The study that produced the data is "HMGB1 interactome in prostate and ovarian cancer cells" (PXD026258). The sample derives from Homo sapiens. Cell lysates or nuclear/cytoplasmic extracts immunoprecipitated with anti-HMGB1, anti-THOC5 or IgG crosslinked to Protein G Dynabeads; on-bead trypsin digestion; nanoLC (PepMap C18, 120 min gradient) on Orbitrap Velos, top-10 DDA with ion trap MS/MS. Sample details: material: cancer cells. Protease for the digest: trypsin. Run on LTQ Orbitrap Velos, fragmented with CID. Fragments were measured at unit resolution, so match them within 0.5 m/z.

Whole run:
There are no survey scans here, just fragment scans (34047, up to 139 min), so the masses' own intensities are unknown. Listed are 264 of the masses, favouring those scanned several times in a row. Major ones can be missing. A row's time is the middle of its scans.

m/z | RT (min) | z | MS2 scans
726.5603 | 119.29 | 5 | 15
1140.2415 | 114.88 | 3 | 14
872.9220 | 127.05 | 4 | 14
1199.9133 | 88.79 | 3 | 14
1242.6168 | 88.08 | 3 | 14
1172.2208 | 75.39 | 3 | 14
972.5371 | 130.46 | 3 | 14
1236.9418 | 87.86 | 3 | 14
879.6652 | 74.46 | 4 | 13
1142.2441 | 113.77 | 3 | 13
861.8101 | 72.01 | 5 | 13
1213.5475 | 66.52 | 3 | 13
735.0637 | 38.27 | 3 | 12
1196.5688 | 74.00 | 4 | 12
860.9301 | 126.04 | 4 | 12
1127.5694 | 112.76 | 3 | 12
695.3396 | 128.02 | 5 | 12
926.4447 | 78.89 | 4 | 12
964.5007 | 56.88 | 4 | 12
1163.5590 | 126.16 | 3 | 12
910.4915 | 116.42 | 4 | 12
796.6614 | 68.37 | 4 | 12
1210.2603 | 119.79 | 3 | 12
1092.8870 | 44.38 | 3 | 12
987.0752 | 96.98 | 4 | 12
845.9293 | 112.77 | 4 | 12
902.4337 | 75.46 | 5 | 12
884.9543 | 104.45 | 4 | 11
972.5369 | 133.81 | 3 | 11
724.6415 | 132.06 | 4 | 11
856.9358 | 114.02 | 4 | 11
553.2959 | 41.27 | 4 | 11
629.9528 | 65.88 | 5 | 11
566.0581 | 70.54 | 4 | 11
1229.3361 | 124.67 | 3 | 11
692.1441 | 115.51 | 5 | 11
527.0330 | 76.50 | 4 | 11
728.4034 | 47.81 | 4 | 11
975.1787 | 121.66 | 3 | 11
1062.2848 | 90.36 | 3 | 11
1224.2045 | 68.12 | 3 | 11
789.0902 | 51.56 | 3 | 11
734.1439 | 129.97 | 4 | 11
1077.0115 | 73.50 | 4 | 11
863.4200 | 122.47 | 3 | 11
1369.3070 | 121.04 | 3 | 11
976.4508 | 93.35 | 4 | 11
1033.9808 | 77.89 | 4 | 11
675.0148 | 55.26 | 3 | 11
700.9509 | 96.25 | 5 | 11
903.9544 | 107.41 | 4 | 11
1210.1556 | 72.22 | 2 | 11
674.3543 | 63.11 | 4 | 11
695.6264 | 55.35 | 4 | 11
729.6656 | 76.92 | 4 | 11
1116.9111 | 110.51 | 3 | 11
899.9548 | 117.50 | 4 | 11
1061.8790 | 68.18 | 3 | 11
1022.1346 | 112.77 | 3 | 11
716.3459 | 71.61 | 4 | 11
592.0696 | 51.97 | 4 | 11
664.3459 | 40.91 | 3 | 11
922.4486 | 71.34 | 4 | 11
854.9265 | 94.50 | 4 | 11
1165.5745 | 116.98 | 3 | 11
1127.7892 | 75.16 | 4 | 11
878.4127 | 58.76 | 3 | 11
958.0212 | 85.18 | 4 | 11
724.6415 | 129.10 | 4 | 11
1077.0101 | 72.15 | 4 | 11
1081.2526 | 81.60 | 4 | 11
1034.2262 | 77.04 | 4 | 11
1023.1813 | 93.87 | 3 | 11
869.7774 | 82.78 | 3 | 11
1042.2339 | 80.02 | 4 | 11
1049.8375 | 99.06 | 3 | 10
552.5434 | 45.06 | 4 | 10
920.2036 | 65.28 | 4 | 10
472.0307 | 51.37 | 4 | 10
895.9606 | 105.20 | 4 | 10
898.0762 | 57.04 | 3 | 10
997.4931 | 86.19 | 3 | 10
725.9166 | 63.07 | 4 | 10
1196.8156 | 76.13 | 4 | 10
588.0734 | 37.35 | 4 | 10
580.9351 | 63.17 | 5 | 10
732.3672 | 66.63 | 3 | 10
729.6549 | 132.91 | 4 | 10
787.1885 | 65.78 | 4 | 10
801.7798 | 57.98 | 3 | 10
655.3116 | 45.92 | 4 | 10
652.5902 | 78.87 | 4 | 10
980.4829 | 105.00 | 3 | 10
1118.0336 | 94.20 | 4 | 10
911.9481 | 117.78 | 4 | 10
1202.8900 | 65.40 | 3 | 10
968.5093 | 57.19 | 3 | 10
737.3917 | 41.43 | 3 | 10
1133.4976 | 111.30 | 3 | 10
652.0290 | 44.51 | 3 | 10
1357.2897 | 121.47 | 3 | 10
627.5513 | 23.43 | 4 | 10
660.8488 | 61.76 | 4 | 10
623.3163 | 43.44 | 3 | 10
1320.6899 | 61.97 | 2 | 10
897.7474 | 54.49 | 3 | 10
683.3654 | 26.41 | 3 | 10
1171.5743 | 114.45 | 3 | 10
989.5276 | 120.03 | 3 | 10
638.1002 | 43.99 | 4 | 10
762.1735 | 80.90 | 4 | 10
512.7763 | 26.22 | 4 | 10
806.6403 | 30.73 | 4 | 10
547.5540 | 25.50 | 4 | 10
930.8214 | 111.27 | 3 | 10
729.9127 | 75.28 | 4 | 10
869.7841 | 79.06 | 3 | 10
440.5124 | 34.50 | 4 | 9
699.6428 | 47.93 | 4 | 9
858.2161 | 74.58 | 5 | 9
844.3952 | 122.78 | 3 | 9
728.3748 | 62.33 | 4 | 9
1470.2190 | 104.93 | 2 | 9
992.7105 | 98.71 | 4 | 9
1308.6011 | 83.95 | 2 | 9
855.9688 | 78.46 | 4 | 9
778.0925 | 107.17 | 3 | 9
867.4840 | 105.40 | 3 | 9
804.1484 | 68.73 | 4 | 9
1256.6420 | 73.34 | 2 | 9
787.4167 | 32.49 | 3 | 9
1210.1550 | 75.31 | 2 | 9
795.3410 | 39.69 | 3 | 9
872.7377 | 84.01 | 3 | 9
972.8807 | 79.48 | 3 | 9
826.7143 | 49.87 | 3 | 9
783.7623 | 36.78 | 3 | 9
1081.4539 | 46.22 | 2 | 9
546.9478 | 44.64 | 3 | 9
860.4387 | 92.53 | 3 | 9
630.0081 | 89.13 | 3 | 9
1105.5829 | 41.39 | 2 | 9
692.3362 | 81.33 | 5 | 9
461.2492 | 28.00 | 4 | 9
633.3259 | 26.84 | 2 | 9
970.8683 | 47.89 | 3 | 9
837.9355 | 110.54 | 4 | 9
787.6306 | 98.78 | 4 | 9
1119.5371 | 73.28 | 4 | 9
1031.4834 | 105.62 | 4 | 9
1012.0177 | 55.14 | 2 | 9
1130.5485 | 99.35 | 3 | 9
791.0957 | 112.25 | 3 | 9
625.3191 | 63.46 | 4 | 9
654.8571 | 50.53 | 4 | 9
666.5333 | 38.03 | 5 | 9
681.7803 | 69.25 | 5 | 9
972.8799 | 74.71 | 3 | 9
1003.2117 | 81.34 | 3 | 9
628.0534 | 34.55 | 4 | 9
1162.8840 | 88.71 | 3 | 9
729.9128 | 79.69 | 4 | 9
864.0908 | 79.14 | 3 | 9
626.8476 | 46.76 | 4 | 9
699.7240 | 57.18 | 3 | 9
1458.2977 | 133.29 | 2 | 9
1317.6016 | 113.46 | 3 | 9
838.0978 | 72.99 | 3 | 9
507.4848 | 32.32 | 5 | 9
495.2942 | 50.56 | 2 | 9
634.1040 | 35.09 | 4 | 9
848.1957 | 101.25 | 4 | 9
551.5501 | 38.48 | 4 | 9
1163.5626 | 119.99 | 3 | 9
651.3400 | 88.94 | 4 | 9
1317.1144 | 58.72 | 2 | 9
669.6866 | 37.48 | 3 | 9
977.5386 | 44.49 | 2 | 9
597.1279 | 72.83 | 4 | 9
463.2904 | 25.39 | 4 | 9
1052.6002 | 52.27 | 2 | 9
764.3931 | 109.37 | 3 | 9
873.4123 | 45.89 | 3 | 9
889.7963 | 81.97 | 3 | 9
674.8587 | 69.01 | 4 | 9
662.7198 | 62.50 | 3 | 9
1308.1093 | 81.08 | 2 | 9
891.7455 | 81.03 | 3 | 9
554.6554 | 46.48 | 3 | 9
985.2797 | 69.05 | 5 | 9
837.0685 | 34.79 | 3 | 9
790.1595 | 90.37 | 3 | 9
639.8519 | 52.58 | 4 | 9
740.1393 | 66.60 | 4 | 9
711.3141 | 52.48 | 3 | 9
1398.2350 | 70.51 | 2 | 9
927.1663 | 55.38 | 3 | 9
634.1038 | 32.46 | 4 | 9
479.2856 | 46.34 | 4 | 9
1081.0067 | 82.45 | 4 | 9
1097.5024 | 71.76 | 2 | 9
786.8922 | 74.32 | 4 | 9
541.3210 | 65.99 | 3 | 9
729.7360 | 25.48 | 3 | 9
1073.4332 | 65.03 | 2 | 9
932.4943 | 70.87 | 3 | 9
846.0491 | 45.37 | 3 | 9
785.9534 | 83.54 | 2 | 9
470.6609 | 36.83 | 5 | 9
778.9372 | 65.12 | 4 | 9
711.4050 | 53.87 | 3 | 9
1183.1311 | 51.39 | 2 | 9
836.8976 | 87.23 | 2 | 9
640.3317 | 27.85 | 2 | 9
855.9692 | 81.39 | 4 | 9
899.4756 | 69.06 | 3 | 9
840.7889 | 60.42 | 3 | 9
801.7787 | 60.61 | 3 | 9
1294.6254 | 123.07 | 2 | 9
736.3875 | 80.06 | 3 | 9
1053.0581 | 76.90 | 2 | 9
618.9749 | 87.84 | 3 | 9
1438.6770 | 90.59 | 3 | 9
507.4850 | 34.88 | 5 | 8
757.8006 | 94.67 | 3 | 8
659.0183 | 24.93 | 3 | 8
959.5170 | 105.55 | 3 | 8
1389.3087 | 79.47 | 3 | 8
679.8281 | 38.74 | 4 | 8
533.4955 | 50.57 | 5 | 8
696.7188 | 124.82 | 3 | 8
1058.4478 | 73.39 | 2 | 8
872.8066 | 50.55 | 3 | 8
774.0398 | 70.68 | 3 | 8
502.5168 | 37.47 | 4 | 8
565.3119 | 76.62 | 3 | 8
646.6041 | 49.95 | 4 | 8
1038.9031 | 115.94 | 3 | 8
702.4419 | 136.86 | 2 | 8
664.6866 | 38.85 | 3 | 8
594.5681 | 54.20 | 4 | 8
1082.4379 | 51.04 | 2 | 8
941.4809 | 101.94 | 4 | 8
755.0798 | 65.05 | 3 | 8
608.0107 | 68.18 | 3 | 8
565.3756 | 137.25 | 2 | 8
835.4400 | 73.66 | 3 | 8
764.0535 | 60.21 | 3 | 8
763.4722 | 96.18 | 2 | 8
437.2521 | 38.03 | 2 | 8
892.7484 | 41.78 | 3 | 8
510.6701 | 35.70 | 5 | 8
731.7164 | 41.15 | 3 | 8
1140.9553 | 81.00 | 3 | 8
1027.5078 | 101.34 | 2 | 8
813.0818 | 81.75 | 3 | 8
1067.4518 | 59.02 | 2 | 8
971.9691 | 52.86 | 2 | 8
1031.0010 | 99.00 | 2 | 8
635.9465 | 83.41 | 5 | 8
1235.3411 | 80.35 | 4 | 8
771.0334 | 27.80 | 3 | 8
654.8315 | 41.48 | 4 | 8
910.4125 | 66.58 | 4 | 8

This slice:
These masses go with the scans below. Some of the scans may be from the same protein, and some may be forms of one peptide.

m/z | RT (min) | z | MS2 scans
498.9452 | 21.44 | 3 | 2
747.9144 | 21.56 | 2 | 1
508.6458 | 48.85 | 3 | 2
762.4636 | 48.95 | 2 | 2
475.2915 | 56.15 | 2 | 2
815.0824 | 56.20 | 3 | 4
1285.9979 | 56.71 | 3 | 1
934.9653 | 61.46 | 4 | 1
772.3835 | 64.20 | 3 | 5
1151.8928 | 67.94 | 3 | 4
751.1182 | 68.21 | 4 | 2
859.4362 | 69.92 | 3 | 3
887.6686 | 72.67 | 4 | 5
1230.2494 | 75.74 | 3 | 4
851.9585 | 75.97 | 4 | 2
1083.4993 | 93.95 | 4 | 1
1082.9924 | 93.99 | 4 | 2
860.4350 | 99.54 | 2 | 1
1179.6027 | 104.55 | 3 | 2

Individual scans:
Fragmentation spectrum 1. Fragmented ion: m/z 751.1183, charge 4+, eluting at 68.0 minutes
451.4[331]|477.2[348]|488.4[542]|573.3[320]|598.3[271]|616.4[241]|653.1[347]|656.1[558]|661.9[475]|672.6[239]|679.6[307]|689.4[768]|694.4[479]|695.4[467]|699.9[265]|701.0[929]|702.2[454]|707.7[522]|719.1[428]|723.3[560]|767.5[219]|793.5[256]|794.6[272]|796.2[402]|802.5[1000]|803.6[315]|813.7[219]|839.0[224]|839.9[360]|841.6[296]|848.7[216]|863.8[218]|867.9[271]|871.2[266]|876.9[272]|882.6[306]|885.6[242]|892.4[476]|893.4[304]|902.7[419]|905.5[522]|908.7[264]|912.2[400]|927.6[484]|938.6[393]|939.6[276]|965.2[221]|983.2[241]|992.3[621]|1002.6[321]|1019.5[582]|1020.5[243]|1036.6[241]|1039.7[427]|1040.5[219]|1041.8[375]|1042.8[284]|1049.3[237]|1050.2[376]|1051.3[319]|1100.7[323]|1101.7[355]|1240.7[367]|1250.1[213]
Likeliest peptide: MKLTVIDTPGFGDHINNENCWQPIMK (0.90)
Fragment assignments:
mz,ion
488.4,y4
573.3,b5
598.3,y5-H2O
616.4,y5
699.9,b19+++
701.0,y18+++
802.5,y6
803.6,y6 isotope
813.7,b15++
839.0,b22+++
885.6,b8-NH3
905.5,y7
927.6,b17++
983.2,b18-H2O++
992.3,b18++
1019.5,y8
1020.5,y8 isotope
1049.3,b19++
1100.7,b20++

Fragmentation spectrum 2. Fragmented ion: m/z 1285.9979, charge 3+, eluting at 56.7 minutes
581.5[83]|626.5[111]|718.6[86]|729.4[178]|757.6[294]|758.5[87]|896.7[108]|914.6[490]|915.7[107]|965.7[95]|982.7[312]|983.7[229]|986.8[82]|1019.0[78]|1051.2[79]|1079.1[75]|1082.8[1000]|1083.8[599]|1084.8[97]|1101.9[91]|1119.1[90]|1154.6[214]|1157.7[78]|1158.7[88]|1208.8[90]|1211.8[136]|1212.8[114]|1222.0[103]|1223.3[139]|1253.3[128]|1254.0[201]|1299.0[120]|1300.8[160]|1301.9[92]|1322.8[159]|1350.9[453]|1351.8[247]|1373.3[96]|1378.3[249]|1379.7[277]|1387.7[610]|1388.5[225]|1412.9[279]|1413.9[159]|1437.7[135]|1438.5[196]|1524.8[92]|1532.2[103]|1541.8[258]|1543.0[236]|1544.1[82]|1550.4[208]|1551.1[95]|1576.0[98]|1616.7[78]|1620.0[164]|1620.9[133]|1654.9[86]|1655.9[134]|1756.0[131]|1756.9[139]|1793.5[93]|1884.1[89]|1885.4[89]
Likeliest peptide: RVEIQMPKPAEAPTAPSPAQTLEN[Deamidated]SEPAPVSQLQSR (0.40); RVEIQMPKPAEAPTAPSPAQ[Deamidated]TLENSEPAPVSQLQSR (0.35)
Fragment assignments for the first candidate:
mz,ion
626.5,b5
718.6,y6
757.6,b6
758.5,b6 isotope
896.7,y8-H2O
914.6,y8
915.7,y8 isotope
965.7,b8-NH3
982.7,b8
983.7,b8 isotope
986.8,b19++
1082.8,y10
1083.8,y10 isotope
1154.6,y22++
1157.7,b22++
1211.8,y11
1212.8,y11 isotope
1254.0,y24++
1350.9,b12
1351.8,b12 isotope
1387.7,b26++
1413.9,y13
1524.8,y14-H2O
1550.4,y30++
1620.0,b15
1620.9,b15 isotope
1655.9,y15
1884.1,b18-NH3

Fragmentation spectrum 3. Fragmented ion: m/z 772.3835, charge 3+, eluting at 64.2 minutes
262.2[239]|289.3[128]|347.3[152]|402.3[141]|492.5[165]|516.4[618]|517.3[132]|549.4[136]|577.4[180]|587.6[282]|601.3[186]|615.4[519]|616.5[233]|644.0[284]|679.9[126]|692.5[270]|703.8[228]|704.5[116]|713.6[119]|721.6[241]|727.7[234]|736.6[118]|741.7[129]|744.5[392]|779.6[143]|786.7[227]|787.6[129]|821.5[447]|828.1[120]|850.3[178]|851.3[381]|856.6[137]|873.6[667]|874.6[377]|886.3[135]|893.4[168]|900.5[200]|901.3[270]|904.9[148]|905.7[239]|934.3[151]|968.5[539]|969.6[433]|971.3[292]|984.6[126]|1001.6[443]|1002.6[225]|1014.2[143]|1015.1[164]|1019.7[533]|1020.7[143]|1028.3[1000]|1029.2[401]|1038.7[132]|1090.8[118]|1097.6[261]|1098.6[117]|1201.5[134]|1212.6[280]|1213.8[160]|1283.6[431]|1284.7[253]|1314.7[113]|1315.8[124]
Likeliest peptide: FINDQYEKYLQEEVNINR (0.99)
Fragment assignments:
mz,ion
289.3,y2
347.3,a3
402.3,y3
516.4,y4
517.3,y4 isotope
601.3,b9++ or b5-NH3
615.4,y5
616.5,y5 isotope
703.8,y11++
744.5,y6
786.7,b12++
851.3,b13++
856.6,y7-NH3
873.6,y7
874.6,y7 isotope
900.5,b14++
971.3,y15++
984.6,y8-NH3
1001.6,y8
1002.6,y8 isotope
1014.2,b16++
1028.3,y16++
1038.7,b8
1097.6,y9-NH3
1098.6,y9-NH3 isotope
1314.7,b10

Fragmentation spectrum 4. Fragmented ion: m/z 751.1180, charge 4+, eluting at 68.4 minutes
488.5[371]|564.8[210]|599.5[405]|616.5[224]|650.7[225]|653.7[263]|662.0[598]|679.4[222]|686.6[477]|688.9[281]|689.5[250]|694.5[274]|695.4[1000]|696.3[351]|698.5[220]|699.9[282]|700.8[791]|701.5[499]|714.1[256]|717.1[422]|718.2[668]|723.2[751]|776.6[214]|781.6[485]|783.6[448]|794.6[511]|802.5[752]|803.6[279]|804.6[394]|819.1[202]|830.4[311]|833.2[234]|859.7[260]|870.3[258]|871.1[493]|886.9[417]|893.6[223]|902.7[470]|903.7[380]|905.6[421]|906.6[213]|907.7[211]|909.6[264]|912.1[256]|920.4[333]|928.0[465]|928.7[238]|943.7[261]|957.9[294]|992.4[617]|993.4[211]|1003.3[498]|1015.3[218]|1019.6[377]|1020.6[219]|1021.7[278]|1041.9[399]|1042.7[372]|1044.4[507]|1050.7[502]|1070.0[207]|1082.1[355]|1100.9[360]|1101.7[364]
Same precursor as scan 1 and at about the same time. Shared peaks include that scan's b18++, y4, y5, y6, y7 and y8.
Likeliest peptide: MKLTVIDTPGFGDHINNENCWQPIMK (0.90)
Fragment assignments:
mz,ion
488.5,y4
616.5,y5
686.6,b6
802.5,y6
803.6,y6 isotope
902.7,b8
905.6,y7
906.6,y7 isotope
957.9,y25+++
992.4,b18++
1019.6,y8
1020.6,y8 isotope
1050.7,y18++
1100.9,b20++ or y19++

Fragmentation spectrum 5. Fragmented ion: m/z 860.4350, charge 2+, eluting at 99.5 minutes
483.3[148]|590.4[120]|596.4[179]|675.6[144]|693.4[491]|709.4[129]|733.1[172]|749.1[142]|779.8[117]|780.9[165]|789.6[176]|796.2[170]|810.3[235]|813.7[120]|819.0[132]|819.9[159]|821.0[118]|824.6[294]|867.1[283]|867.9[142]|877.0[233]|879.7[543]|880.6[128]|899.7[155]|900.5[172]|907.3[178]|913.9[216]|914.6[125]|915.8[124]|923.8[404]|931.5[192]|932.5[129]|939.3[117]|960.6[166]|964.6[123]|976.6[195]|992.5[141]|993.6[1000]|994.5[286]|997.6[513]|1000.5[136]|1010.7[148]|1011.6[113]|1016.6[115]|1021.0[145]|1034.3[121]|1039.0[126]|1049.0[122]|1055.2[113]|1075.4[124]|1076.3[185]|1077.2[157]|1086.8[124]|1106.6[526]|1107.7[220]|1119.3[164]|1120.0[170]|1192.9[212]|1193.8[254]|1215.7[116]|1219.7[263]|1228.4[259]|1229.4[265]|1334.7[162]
Likeliest peptide: LGSQDLLNWCMQIAK (0.90)
Fragment assignments:
mz,ion
483.3,b5-H2O
590.4,y5
596.4,b6-H2O
693.4,y6
709.4,b7-H2O
879.7,y7
880.6,y7 isotope
976.6,y8-NH3
993.6,y8
994.5,y8 isotope
1106.6,y9
1107.7,y9 isotope
1219.7,y10
1334.7,y11

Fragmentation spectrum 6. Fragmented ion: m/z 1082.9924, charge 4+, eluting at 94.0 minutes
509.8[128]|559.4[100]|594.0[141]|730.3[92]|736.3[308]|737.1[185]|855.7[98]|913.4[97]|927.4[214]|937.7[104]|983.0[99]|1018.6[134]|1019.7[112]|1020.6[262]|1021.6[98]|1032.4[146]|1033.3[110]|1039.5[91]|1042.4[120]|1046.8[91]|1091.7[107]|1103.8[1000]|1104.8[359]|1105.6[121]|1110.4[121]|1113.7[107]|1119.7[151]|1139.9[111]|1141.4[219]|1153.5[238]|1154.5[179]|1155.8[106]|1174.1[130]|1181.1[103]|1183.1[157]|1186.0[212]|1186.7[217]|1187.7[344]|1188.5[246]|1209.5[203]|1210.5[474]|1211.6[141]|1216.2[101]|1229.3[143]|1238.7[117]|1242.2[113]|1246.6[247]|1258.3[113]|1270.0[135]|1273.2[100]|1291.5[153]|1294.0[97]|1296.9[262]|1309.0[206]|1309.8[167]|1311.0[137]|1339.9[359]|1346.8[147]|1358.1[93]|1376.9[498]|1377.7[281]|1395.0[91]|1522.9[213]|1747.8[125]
Likeliest peptide: SLLEDDDMGDLVDAEEYLVPQQGFFCPDPAPGAGGMVHHR with an M+1 precursor (0.85)
Fragment assignments:
mz,ion
509.8,y10++
736.3,y6
1018.6,y10
1042.4,y29+++
1103.8,y21++
1110.4,b20++
1153.5,y22++
1181.1,y33+++
1186.7,y12
1209.5,y23++
1238.7,b22++
1291.5,y24++
1346.8,y25-H2O++
1376.9,y38+++
1747.8,b16

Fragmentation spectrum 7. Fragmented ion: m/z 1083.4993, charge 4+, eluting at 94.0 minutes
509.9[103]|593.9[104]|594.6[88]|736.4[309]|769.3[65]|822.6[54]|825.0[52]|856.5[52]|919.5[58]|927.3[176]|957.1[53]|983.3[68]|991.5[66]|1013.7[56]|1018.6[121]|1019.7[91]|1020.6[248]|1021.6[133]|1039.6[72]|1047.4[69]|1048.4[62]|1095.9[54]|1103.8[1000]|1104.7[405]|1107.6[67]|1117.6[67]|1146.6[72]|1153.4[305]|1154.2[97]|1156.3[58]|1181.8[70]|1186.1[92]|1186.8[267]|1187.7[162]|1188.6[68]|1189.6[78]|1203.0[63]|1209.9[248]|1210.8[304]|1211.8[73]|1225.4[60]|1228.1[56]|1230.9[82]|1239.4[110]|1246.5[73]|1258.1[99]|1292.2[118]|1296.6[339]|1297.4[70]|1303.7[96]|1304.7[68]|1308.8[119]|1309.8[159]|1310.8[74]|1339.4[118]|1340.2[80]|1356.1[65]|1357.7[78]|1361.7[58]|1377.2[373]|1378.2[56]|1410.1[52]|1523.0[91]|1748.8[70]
Likeliest peptide: SLLEDDDMGDLVDAEEYLVPQQGFFCPDPAPGAGGMVHHR with an M+3 precursor (0.75); SLLEDDDMGDLVDAEEYLVPQQ[+0.9840]GFFCPDPAPGAGGMVHHR with an M+2 precursor (0.15)
Fragment assignments for the first candidate:
mz,ion
509.9,y10++
593.9,y12++
736.4,y6
769.3,y22+++
825.0,y16++
919.5,b8
927.3,y18++
1018.6,y10
1019.7,y10 isotope
1103.8,y21++
1153.4,y22++
1186.8,y12
1187.7,y12 isotope
1209.9,y23++
1303.7,b12
1304.7,b12 isotope

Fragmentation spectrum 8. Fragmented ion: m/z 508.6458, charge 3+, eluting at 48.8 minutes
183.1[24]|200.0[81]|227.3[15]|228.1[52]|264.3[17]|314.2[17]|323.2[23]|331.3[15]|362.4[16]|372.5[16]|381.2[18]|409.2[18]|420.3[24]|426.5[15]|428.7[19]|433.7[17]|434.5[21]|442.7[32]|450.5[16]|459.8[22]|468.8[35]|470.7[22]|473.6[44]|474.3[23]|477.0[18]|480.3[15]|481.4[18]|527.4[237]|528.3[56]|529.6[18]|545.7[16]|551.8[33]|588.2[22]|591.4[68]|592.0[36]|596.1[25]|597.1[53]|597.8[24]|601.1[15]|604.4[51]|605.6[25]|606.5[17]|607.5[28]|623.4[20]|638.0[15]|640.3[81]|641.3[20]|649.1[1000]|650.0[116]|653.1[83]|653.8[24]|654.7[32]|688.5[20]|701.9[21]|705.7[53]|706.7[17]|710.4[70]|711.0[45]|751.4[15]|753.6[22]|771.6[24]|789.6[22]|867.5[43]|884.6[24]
Likeliest peptide: NLDSKVNIIPVIAK (0.99)
Fragment assignments:
mz,ion
200.0,a2 or y2-H2O
228.1,b2
527.4,y5
528.3,y5 isotope
591.4,y11++
640.3,b6-NH3 or y6
649.1,y12++
753.6,y7
867.5,y8
884.6,b8

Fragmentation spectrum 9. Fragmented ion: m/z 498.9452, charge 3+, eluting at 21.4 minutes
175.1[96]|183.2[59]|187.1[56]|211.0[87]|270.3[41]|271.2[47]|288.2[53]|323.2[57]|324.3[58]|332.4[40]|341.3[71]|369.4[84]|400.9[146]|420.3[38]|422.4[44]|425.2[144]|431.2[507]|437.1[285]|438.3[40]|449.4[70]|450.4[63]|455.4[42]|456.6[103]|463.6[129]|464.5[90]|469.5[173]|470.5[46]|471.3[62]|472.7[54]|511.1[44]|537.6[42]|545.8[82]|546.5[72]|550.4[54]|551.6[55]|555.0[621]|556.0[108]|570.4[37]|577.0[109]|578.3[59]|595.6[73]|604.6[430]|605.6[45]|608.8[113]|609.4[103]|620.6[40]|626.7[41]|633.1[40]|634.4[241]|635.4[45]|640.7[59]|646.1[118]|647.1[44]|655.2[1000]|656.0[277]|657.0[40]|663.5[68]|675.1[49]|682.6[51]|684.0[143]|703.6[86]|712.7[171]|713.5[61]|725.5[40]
Likeliest peptide: ADTVSKTELQKFK (0.99)
Fragment assignments:
mz,ion
187.1,b2
288.2,b3
422.4,y3
437.1,y11+++
545.8,y9-H2O++
550.4,y4
555.0,y9++
604.6,y10++
655.2,y11++
663.5,y5
703.6,y12-H2O++ or b7
712.7,y12++

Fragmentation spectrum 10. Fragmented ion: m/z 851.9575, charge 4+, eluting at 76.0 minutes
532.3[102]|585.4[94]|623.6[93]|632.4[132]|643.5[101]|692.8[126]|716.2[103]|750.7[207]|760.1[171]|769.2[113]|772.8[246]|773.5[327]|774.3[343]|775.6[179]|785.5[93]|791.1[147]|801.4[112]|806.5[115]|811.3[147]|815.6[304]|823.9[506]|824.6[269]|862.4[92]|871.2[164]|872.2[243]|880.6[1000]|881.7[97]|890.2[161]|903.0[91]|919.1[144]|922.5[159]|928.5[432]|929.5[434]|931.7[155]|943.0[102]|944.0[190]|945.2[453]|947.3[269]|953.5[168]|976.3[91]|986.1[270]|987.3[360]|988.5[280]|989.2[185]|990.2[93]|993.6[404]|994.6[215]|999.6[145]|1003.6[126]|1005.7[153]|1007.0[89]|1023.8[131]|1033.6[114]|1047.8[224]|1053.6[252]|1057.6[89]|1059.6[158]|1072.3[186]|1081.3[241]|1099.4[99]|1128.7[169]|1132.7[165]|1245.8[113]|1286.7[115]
Likeliest peptide: EQTLCILANIADGTTAKDLIMTNDDILQKIK with an M+2 precursor (0.25)
Fragment assignments:
mz,ion
772.8,b15++ or y13++
801.4,b7
1059.6,y19++

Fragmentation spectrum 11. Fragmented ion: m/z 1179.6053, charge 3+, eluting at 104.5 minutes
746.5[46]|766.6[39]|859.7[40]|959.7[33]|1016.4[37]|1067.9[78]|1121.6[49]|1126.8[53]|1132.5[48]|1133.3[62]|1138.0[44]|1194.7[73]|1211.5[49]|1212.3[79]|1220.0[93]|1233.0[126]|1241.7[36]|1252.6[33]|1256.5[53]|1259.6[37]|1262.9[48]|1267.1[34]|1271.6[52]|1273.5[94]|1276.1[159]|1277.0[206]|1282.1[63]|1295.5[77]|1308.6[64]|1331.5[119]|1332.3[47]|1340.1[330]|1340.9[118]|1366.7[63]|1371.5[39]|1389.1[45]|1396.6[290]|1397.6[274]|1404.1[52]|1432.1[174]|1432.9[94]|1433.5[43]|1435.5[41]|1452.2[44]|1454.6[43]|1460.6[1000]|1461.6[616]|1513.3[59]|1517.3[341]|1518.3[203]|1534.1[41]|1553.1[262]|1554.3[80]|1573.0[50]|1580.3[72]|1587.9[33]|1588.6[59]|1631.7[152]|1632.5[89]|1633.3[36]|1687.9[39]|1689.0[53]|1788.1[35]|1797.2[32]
Likeliest peptide: FQSAAIGALQEASEAYLVGLFEDTNLCAIHAKR (0.90)
Fragment assignments:
mz,ion
746.5,b8
859.7,b9
1126.8,y10
1241.7,y11
1276.1,y23++
1340.1,y24++
1396.6,y25++
1432.1,y26++
1460.6,y27++
1517.3,y28++
1587.9,y30++
1631.7,y31++
1687.9,y15

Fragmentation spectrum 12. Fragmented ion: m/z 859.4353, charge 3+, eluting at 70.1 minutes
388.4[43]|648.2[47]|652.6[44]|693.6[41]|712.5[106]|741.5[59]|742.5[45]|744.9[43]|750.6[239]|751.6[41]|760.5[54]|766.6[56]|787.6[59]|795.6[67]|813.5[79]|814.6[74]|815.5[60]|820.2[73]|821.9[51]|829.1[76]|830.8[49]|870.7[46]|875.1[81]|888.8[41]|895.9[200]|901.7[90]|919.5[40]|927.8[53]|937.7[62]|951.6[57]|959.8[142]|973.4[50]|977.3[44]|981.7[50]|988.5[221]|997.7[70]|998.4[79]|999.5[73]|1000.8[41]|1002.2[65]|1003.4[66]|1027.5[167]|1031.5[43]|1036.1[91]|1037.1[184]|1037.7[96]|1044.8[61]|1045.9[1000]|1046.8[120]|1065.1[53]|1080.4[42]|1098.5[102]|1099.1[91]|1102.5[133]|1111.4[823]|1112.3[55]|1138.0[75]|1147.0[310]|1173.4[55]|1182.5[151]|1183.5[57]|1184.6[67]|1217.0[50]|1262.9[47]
Likeliest peptide: VNAAMN[Deamidated]GQLPFAVVGSMDEVKVGNK (0.30); VNAAMNGQ[Deamidated]LPFAVVGSMDEVKVGNK (0.15)
Fragment assignments for the first candidate:
mz,ion
895.9,y17++
959.8,y18++
988.5,y19++
1045.9,y20++
1102.5,y21-NH3++ or y21-H2O++
1111.4,y21++
1147.0,y22++
1182.5,y23++

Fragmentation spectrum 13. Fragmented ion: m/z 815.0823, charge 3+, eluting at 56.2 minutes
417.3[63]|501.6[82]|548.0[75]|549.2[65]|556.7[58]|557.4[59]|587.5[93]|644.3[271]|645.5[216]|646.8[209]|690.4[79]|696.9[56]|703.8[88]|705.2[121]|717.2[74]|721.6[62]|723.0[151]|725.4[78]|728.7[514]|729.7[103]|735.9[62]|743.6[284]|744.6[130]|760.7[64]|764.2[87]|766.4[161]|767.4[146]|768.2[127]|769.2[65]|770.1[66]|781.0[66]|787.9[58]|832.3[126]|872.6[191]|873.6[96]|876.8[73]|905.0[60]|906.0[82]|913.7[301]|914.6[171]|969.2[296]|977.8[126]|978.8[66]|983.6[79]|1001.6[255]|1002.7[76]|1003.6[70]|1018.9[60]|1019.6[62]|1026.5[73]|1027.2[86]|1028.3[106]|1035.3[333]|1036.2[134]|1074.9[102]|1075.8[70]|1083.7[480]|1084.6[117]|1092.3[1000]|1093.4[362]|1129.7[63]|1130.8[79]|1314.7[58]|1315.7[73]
Against scan 3, this peptide measures about 128.10 Da heavier. Shared peaks include scan 3's b10. Shifted by that mass: that scan's y2 to 417.3 (y3 here), y4 to 644.3 (y5 here), y5 to 743.6 (y6 here), y6 to 872.6 (y7 here), y7 to 1001.6 (y8 here).
Likeliest peptide: FINDQYEKYLQEEVNINRK (0.99)
Fragment assignments:
mz,ion
417.3,y3
501.6,y8++
644.3,y5
703.8,y11++
728.7,y17+++
743.6,y6
744.6,y6 isotope
832.3,y13++
872.6,y7
873.6,y7 isotope
913.7,y14++
977.8,y15++
983.6,y8-H2O
1001.6,y8
1002.7,y8 isotope
1035.3,y16++
1092.3,y17++
1129.7,y9
1314.7,b10

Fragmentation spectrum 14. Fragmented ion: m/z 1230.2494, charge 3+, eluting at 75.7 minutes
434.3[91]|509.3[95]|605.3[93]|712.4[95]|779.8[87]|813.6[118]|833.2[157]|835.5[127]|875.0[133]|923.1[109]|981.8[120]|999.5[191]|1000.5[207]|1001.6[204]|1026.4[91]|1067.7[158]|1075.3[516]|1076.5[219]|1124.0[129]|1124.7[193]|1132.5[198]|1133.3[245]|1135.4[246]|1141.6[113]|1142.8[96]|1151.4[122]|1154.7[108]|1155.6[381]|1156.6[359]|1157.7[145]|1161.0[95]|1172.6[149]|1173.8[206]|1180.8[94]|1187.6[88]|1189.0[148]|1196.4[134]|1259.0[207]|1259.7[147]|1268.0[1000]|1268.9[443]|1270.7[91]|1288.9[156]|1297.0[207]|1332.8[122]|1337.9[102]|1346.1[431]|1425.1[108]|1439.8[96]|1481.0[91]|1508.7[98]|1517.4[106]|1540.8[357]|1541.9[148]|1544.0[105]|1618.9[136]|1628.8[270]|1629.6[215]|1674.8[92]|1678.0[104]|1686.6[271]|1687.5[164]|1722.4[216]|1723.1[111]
Likeliest peptide: GYQGPPGPPGPPGIPGNHGNNGNNGATGHEGAKGEKGDK (0.90)
Fragment assignments:
mz,ion
835.5,y17++
981.8,b21++
1000.5,y10-H2O
1067.7,b23++
1075.3,y22++
1124.7,b24++
1132.5,y23++
1141.6,b13-H2O
1155.6,y11
1161.0,y24++
1189.0,b26++
1268.0,b28++
1540.8,b17
1541.9,b17 isotope

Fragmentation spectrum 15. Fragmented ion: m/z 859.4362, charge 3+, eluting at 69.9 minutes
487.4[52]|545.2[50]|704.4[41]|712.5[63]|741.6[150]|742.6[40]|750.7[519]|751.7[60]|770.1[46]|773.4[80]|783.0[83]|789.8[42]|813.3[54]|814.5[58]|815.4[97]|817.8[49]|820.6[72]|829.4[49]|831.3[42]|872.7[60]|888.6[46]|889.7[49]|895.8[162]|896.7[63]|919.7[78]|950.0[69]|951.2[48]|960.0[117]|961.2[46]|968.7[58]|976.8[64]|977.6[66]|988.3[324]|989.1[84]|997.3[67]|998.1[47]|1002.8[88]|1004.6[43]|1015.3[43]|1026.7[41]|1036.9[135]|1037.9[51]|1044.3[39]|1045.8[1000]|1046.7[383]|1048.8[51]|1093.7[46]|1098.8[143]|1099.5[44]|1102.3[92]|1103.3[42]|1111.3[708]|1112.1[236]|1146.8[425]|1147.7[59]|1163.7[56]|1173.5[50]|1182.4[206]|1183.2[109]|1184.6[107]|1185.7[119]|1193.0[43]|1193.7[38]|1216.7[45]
Likeliest peptide: VNAAMN[Deamidated]GQLPFAVVGSMDEVKVGNK (0.55); VNAAMNGQ[Deamidated]LPFAVVGSMDEVKVGNK (0.15)
Fragment assignments for the first candidate:
mz,ion
487.4,b5
545.2,y5
773.4,y7
888.6,y8
895.8,y17++
960.0,y18++
988.3,y19++
1045.8,y20++
1102.3,y21-H2O++
1111.3,y21++
1146.8,y22++
1163.7,y11
1182.4,y23++

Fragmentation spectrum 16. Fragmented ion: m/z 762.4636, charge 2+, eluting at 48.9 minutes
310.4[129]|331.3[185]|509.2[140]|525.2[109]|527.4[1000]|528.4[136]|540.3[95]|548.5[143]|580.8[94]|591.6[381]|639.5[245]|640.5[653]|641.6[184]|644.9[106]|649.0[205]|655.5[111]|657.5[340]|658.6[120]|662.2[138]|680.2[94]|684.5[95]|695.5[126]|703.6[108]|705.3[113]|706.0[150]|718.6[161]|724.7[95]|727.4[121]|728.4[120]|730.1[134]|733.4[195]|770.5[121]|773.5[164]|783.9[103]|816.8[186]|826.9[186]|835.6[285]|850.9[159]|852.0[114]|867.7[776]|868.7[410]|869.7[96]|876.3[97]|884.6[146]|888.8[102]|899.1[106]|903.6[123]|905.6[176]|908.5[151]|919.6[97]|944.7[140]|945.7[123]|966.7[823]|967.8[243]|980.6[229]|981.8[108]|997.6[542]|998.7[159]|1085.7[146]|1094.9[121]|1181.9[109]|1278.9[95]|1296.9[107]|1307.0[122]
Same neutral mass as scan 8, at another charge and at about the same time. The peaks in common include that scan's b8, y5, y8, y11++ and y12++.
Likeliest peptide: NLDSKVNIIPVIAK (0.99)
Fragment assignments:
mz,ion
331.3,y3
527.4,y5
528.4,y5 isotope
540.3,b5-H2O
591.6,y11++
640.5,y6
641.6,y6 isotope
649.0,y12++
657.5,b6
658.6,b6 isotope
867.7,y8
868.7,y8 isotope
884.6,b8
966.7,y9
967.8,y9 isotope
980.6,b9-NH3
981.8,b9-NH3 isotope
997.6,b9
998.7,b9 isotope
1094.9,y10
1181.9,y11
1296.9,y12
1307.0,b12

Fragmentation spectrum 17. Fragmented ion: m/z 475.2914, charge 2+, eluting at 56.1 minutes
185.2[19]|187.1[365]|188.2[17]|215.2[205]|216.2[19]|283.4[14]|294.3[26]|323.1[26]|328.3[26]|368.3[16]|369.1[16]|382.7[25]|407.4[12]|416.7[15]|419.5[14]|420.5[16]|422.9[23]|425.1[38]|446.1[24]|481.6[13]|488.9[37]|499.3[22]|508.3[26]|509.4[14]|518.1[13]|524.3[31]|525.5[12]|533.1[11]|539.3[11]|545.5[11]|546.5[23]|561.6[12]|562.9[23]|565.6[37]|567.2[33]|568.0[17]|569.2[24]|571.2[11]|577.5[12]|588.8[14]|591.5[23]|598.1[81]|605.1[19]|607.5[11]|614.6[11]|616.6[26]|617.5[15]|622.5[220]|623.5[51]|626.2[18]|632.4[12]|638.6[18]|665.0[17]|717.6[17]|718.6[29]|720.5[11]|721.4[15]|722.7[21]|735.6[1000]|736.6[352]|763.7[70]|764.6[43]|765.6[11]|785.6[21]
Likeliest peptide: TLINTLFK (0.99)
Fragment assignments:
mz,ion
187.1,a2
215.2,b2
294.3,y2
328.3,b3
508.3,y4
622.5,y5
623.5,y5 isotope
718.6,y6-NH3
735.6,y6
736.6,y6 isotope
785.6,b7-H2O

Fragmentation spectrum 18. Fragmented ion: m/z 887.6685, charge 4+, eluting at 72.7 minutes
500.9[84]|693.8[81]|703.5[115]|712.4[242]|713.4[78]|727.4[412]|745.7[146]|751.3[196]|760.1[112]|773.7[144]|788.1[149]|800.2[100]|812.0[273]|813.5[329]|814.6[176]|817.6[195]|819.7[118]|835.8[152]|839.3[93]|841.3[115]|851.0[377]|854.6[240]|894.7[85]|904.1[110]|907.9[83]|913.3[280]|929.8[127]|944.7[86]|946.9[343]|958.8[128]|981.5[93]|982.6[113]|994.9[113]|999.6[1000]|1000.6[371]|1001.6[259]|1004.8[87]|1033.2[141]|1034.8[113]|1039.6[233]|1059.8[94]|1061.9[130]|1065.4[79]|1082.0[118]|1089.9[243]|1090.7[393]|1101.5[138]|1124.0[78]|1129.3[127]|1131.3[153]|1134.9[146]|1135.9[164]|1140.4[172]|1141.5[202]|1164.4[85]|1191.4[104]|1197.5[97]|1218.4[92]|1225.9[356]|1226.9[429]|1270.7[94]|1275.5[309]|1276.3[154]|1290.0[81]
Likeliest peptide: unassigned

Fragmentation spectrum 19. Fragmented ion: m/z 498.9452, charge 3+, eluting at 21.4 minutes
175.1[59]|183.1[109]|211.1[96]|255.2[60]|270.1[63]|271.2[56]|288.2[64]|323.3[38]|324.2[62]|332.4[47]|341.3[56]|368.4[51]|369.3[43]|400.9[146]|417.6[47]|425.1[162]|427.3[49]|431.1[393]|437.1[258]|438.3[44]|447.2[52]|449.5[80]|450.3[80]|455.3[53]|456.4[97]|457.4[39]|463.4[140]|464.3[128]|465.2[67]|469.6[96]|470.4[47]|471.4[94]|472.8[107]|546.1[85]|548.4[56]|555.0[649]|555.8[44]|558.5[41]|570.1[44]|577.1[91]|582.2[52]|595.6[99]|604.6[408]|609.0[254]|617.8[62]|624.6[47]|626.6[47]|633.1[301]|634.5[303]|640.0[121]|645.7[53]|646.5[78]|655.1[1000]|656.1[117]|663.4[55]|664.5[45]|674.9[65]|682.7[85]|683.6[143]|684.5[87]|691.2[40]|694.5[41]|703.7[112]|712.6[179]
The same precursor as scan 9 and at about the same time. Recurring here: scan 9's b3, y5, y9++, y10++, y11++, y11+++ and y12++.
Likeliest peptide: ADTVSKTELQKFK (0.99)
Fragment assignments:
mz,ion
270.1,b3-H2O
288.2,b3
437.1,y11+++
555.0,y9++
604.6,y10++
655.1,y11++
663.4,y5
674.9,b12++
712.6,y12++

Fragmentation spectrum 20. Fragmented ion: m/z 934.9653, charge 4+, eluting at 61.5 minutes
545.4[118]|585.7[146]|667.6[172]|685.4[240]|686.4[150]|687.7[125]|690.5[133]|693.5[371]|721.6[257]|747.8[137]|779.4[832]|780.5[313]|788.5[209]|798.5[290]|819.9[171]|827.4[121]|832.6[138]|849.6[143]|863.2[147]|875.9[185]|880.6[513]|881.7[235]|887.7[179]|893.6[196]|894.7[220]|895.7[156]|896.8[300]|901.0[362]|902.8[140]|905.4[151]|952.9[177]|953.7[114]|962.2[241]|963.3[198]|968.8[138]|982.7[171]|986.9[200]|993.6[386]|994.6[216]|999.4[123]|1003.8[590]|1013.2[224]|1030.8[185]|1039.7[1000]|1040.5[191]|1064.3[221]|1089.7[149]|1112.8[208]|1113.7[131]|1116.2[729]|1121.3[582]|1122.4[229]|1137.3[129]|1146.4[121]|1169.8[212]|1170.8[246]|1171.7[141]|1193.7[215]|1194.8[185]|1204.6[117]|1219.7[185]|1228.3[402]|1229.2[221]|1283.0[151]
Likeliest peptide: QRITADLLSNGIDVYPQKEFDEDSEDRLVNEK (0.90)
Fragment assignments:
mz,ion
685.4,b6
693.5,y17+++
798.5,b7
1039.7,y17++
1089.7,y9
1121.3,y18++
1169.8,b11
1170.8,y19++
1204.6,y10
1228.3,y20++

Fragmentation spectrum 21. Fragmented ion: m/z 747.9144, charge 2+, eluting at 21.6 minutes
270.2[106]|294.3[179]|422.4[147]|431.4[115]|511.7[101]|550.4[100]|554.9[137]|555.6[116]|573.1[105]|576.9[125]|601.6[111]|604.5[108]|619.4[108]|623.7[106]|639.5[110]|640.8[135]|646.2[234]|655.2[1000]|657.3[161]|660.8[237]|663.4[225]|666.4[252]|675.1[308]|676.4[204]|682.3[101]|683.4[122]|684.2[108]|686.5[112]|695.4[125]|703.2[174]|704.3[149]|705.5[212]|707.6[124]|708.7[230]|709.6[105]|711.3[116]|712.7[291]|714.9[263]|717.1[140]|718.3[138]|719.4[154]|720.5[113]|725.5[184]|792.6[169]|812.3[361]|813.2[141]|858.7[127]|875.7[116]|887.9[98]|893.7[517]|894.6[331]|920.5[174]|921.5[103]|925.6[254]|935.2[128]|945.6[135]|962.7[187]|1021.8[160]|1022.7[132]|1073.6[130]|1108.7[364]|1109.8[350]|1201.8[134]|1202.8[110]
Same neutral mass as scan 9, in a different charge state and at about the same time. The peaks in common include scan 9's y3, y4, y5, y9++, y10++, y11++ and y12++.
Likeliest peptide: ADTVSKTELQKFK (0.99)
Fragment assignments:
mz,ion
270.2,b3-H2O
294.3,y2
422.4,y3
511.7,y8++
550.4,y4
554.9,y9++
604.5,y10++
655.2,y11++
663.4,y5
675.1,b12++
686.5,b7-NH3
712.7,y12++
792.6,y6
893.7,y7
894.6,y7 isotope
945.6,b9
1021.8,y8
1022.7,y8 isotope
1073.6,b10
1108.7,y9
1201.8,b11
1202.8,b11 isotope

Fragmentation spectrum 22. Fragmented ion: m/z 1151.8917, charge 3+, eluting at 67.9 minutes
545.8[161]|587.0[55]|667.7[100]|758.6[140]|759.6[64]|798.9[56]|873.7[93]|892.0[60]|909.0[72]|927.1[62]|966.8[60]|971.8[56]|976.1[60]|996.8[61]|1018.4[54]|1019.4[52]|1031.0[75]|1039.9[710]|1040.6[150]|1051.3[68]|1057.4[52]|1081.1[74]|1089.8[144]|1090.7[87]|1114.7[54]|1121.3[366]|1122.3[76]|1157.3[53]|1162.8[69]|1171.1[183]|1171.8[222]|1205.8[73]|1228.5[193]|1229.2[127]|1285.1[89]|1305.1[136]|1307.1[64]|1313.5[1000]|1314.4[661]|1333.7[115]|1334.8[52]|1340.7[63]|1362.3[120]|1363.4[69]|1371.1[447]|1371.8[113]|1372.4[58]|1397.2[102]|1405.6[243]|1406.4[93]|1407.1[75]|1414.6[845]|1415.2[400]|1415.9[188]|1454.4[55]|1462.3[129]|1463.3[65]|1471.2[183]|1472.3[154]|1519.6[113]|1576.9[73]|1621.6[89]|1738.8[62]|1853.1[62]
Relative to scan 20, this peptide measures about 283.18 Da lighter. The peaks in common include that scan's y17++, y18++, y19++ and y20++.
Likeliest peptide: ITADLLSNGIDVYPQKEFDEDSEDRLVN[Deamidated]EK (0.60); ITADLLSNGIDVYPQ[Deamidated]KEFDEDSEDRLVNEK (0.10)
Fragment assignments for the first candidate:
mz,ion
545.8,y9++
667.7,y11++
798.9,y13++
1031.0,y17-H2O++
1039.9,y17++
1121.3,y18++
1171.1,y19++
1228.5,y20++
1285.1,y21++
1305.1,y22-NH3++ or y22-H2O++
1313.5,y22++
1371.1,y23++
1405.6,y24-NH3++ or y24-H2O++
1414.6,y24++
1471.2,y25++

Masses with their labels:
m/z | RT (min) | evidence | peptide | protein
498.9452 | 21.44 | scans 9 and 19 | ADTVSKTELQKFK | SEPTIN10
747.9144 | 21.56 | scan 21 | ADTVSKTELQKFK | SEPTIN10
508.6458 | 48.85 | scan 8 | NLDSKVNIIPVIAK | SEPTIN10
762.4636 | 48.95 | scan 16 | NLDSKVNIIPVIAK | SEPTIN10
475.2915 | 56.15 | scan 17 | TLINTLFK | SEPTIN9
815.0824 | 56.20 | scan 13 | FINDQYEKYLQEEVNINRK | SEPTIN9
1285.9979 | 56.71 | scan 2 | RVEIQMPKPAEAPTAPSPAQTLEN[Deamidated]SEPAPVSQLQSR (only a guess) | SEPTIN9, if the peptide is right
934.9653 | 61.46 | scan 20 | QRITADLLSNGIDVYPQKEFDEDSEDRLVNEK | SEPTIN9
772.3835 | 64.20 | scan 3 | FINDQYEKYLQEEVNINR | SEPTIN9
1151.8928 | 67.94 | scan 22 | ITADLLSNGIDVYPQKEFDEDSEDRLVN[Deamidated]EK (uncertain) | SEPTIN9, if the peptide is right
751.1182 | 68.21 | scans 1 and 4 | MKLTVIDTPGFGDHINNENCWQPIMK | SEPTIN9
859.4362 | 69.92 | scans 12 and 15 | VNAAMN[Deamidated]GQLPFAVVGSMDEVKVGNK (uncertain) | SEPTIN10, if the peptide is right
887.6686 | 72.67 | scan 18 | unknown | -
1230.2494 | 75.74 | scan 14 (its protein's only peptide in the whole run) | GYQGPPGPPGPPGIPGNHGNNGNNGATGHEGAKGEKGDK | C1QTNF3 (rests on one peptide)
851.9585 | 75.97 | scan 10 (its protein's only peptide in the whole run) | EQTLCILANIADGTTAKDLIMTNDDILQKIK with an M+2 precursor (only a guess) | ARMC8, if the peptide is right (rests on one peptide)
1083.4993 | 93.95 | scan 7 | SLLEDDDMGDLVDAEEYLVPQQGFFCPDPAPGAGGMVHHR with an M+3 precursor (uncertain) | ERBB2
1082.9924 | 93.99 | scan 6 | SLLEDDDMGDLVDAEEYLVPQQGFFCPDPAPGAGGMVHHR with an M+1 precursor | ERBB2
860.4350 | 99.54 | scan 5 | LGSQDLLNWCMQIAK | ERBB2
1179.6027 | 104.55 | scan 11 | FQSAAIGALQEASEAYLVGLFEDTNLCAIHAKR | H3-3A

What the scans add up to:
- Scans 1, 3, 4, 13, 17 and 20: 5 peptides of Septin-9 (SEPTIN9, Q9UHD8). These scans cover residues 313-320, 356-400 and 459-490 of its 586 residues. Scans 2 and 22 may belong here too.
- Scans 5, 6 and 7: 2 peptides of Receptor tyrosine-protein kinase erbB-2 (ERBB2, P04626). These scans cover residues 817-831 and 1007-1046 of its 1255 residues.
- Scans 8, 9, 16, 19 and 21: 2 peptides of Septin-10 (SEPTIN10, Q9P0V9). These scans cover residues 196-222 of its 454 residues. Scans 12 and 15 may belong here too.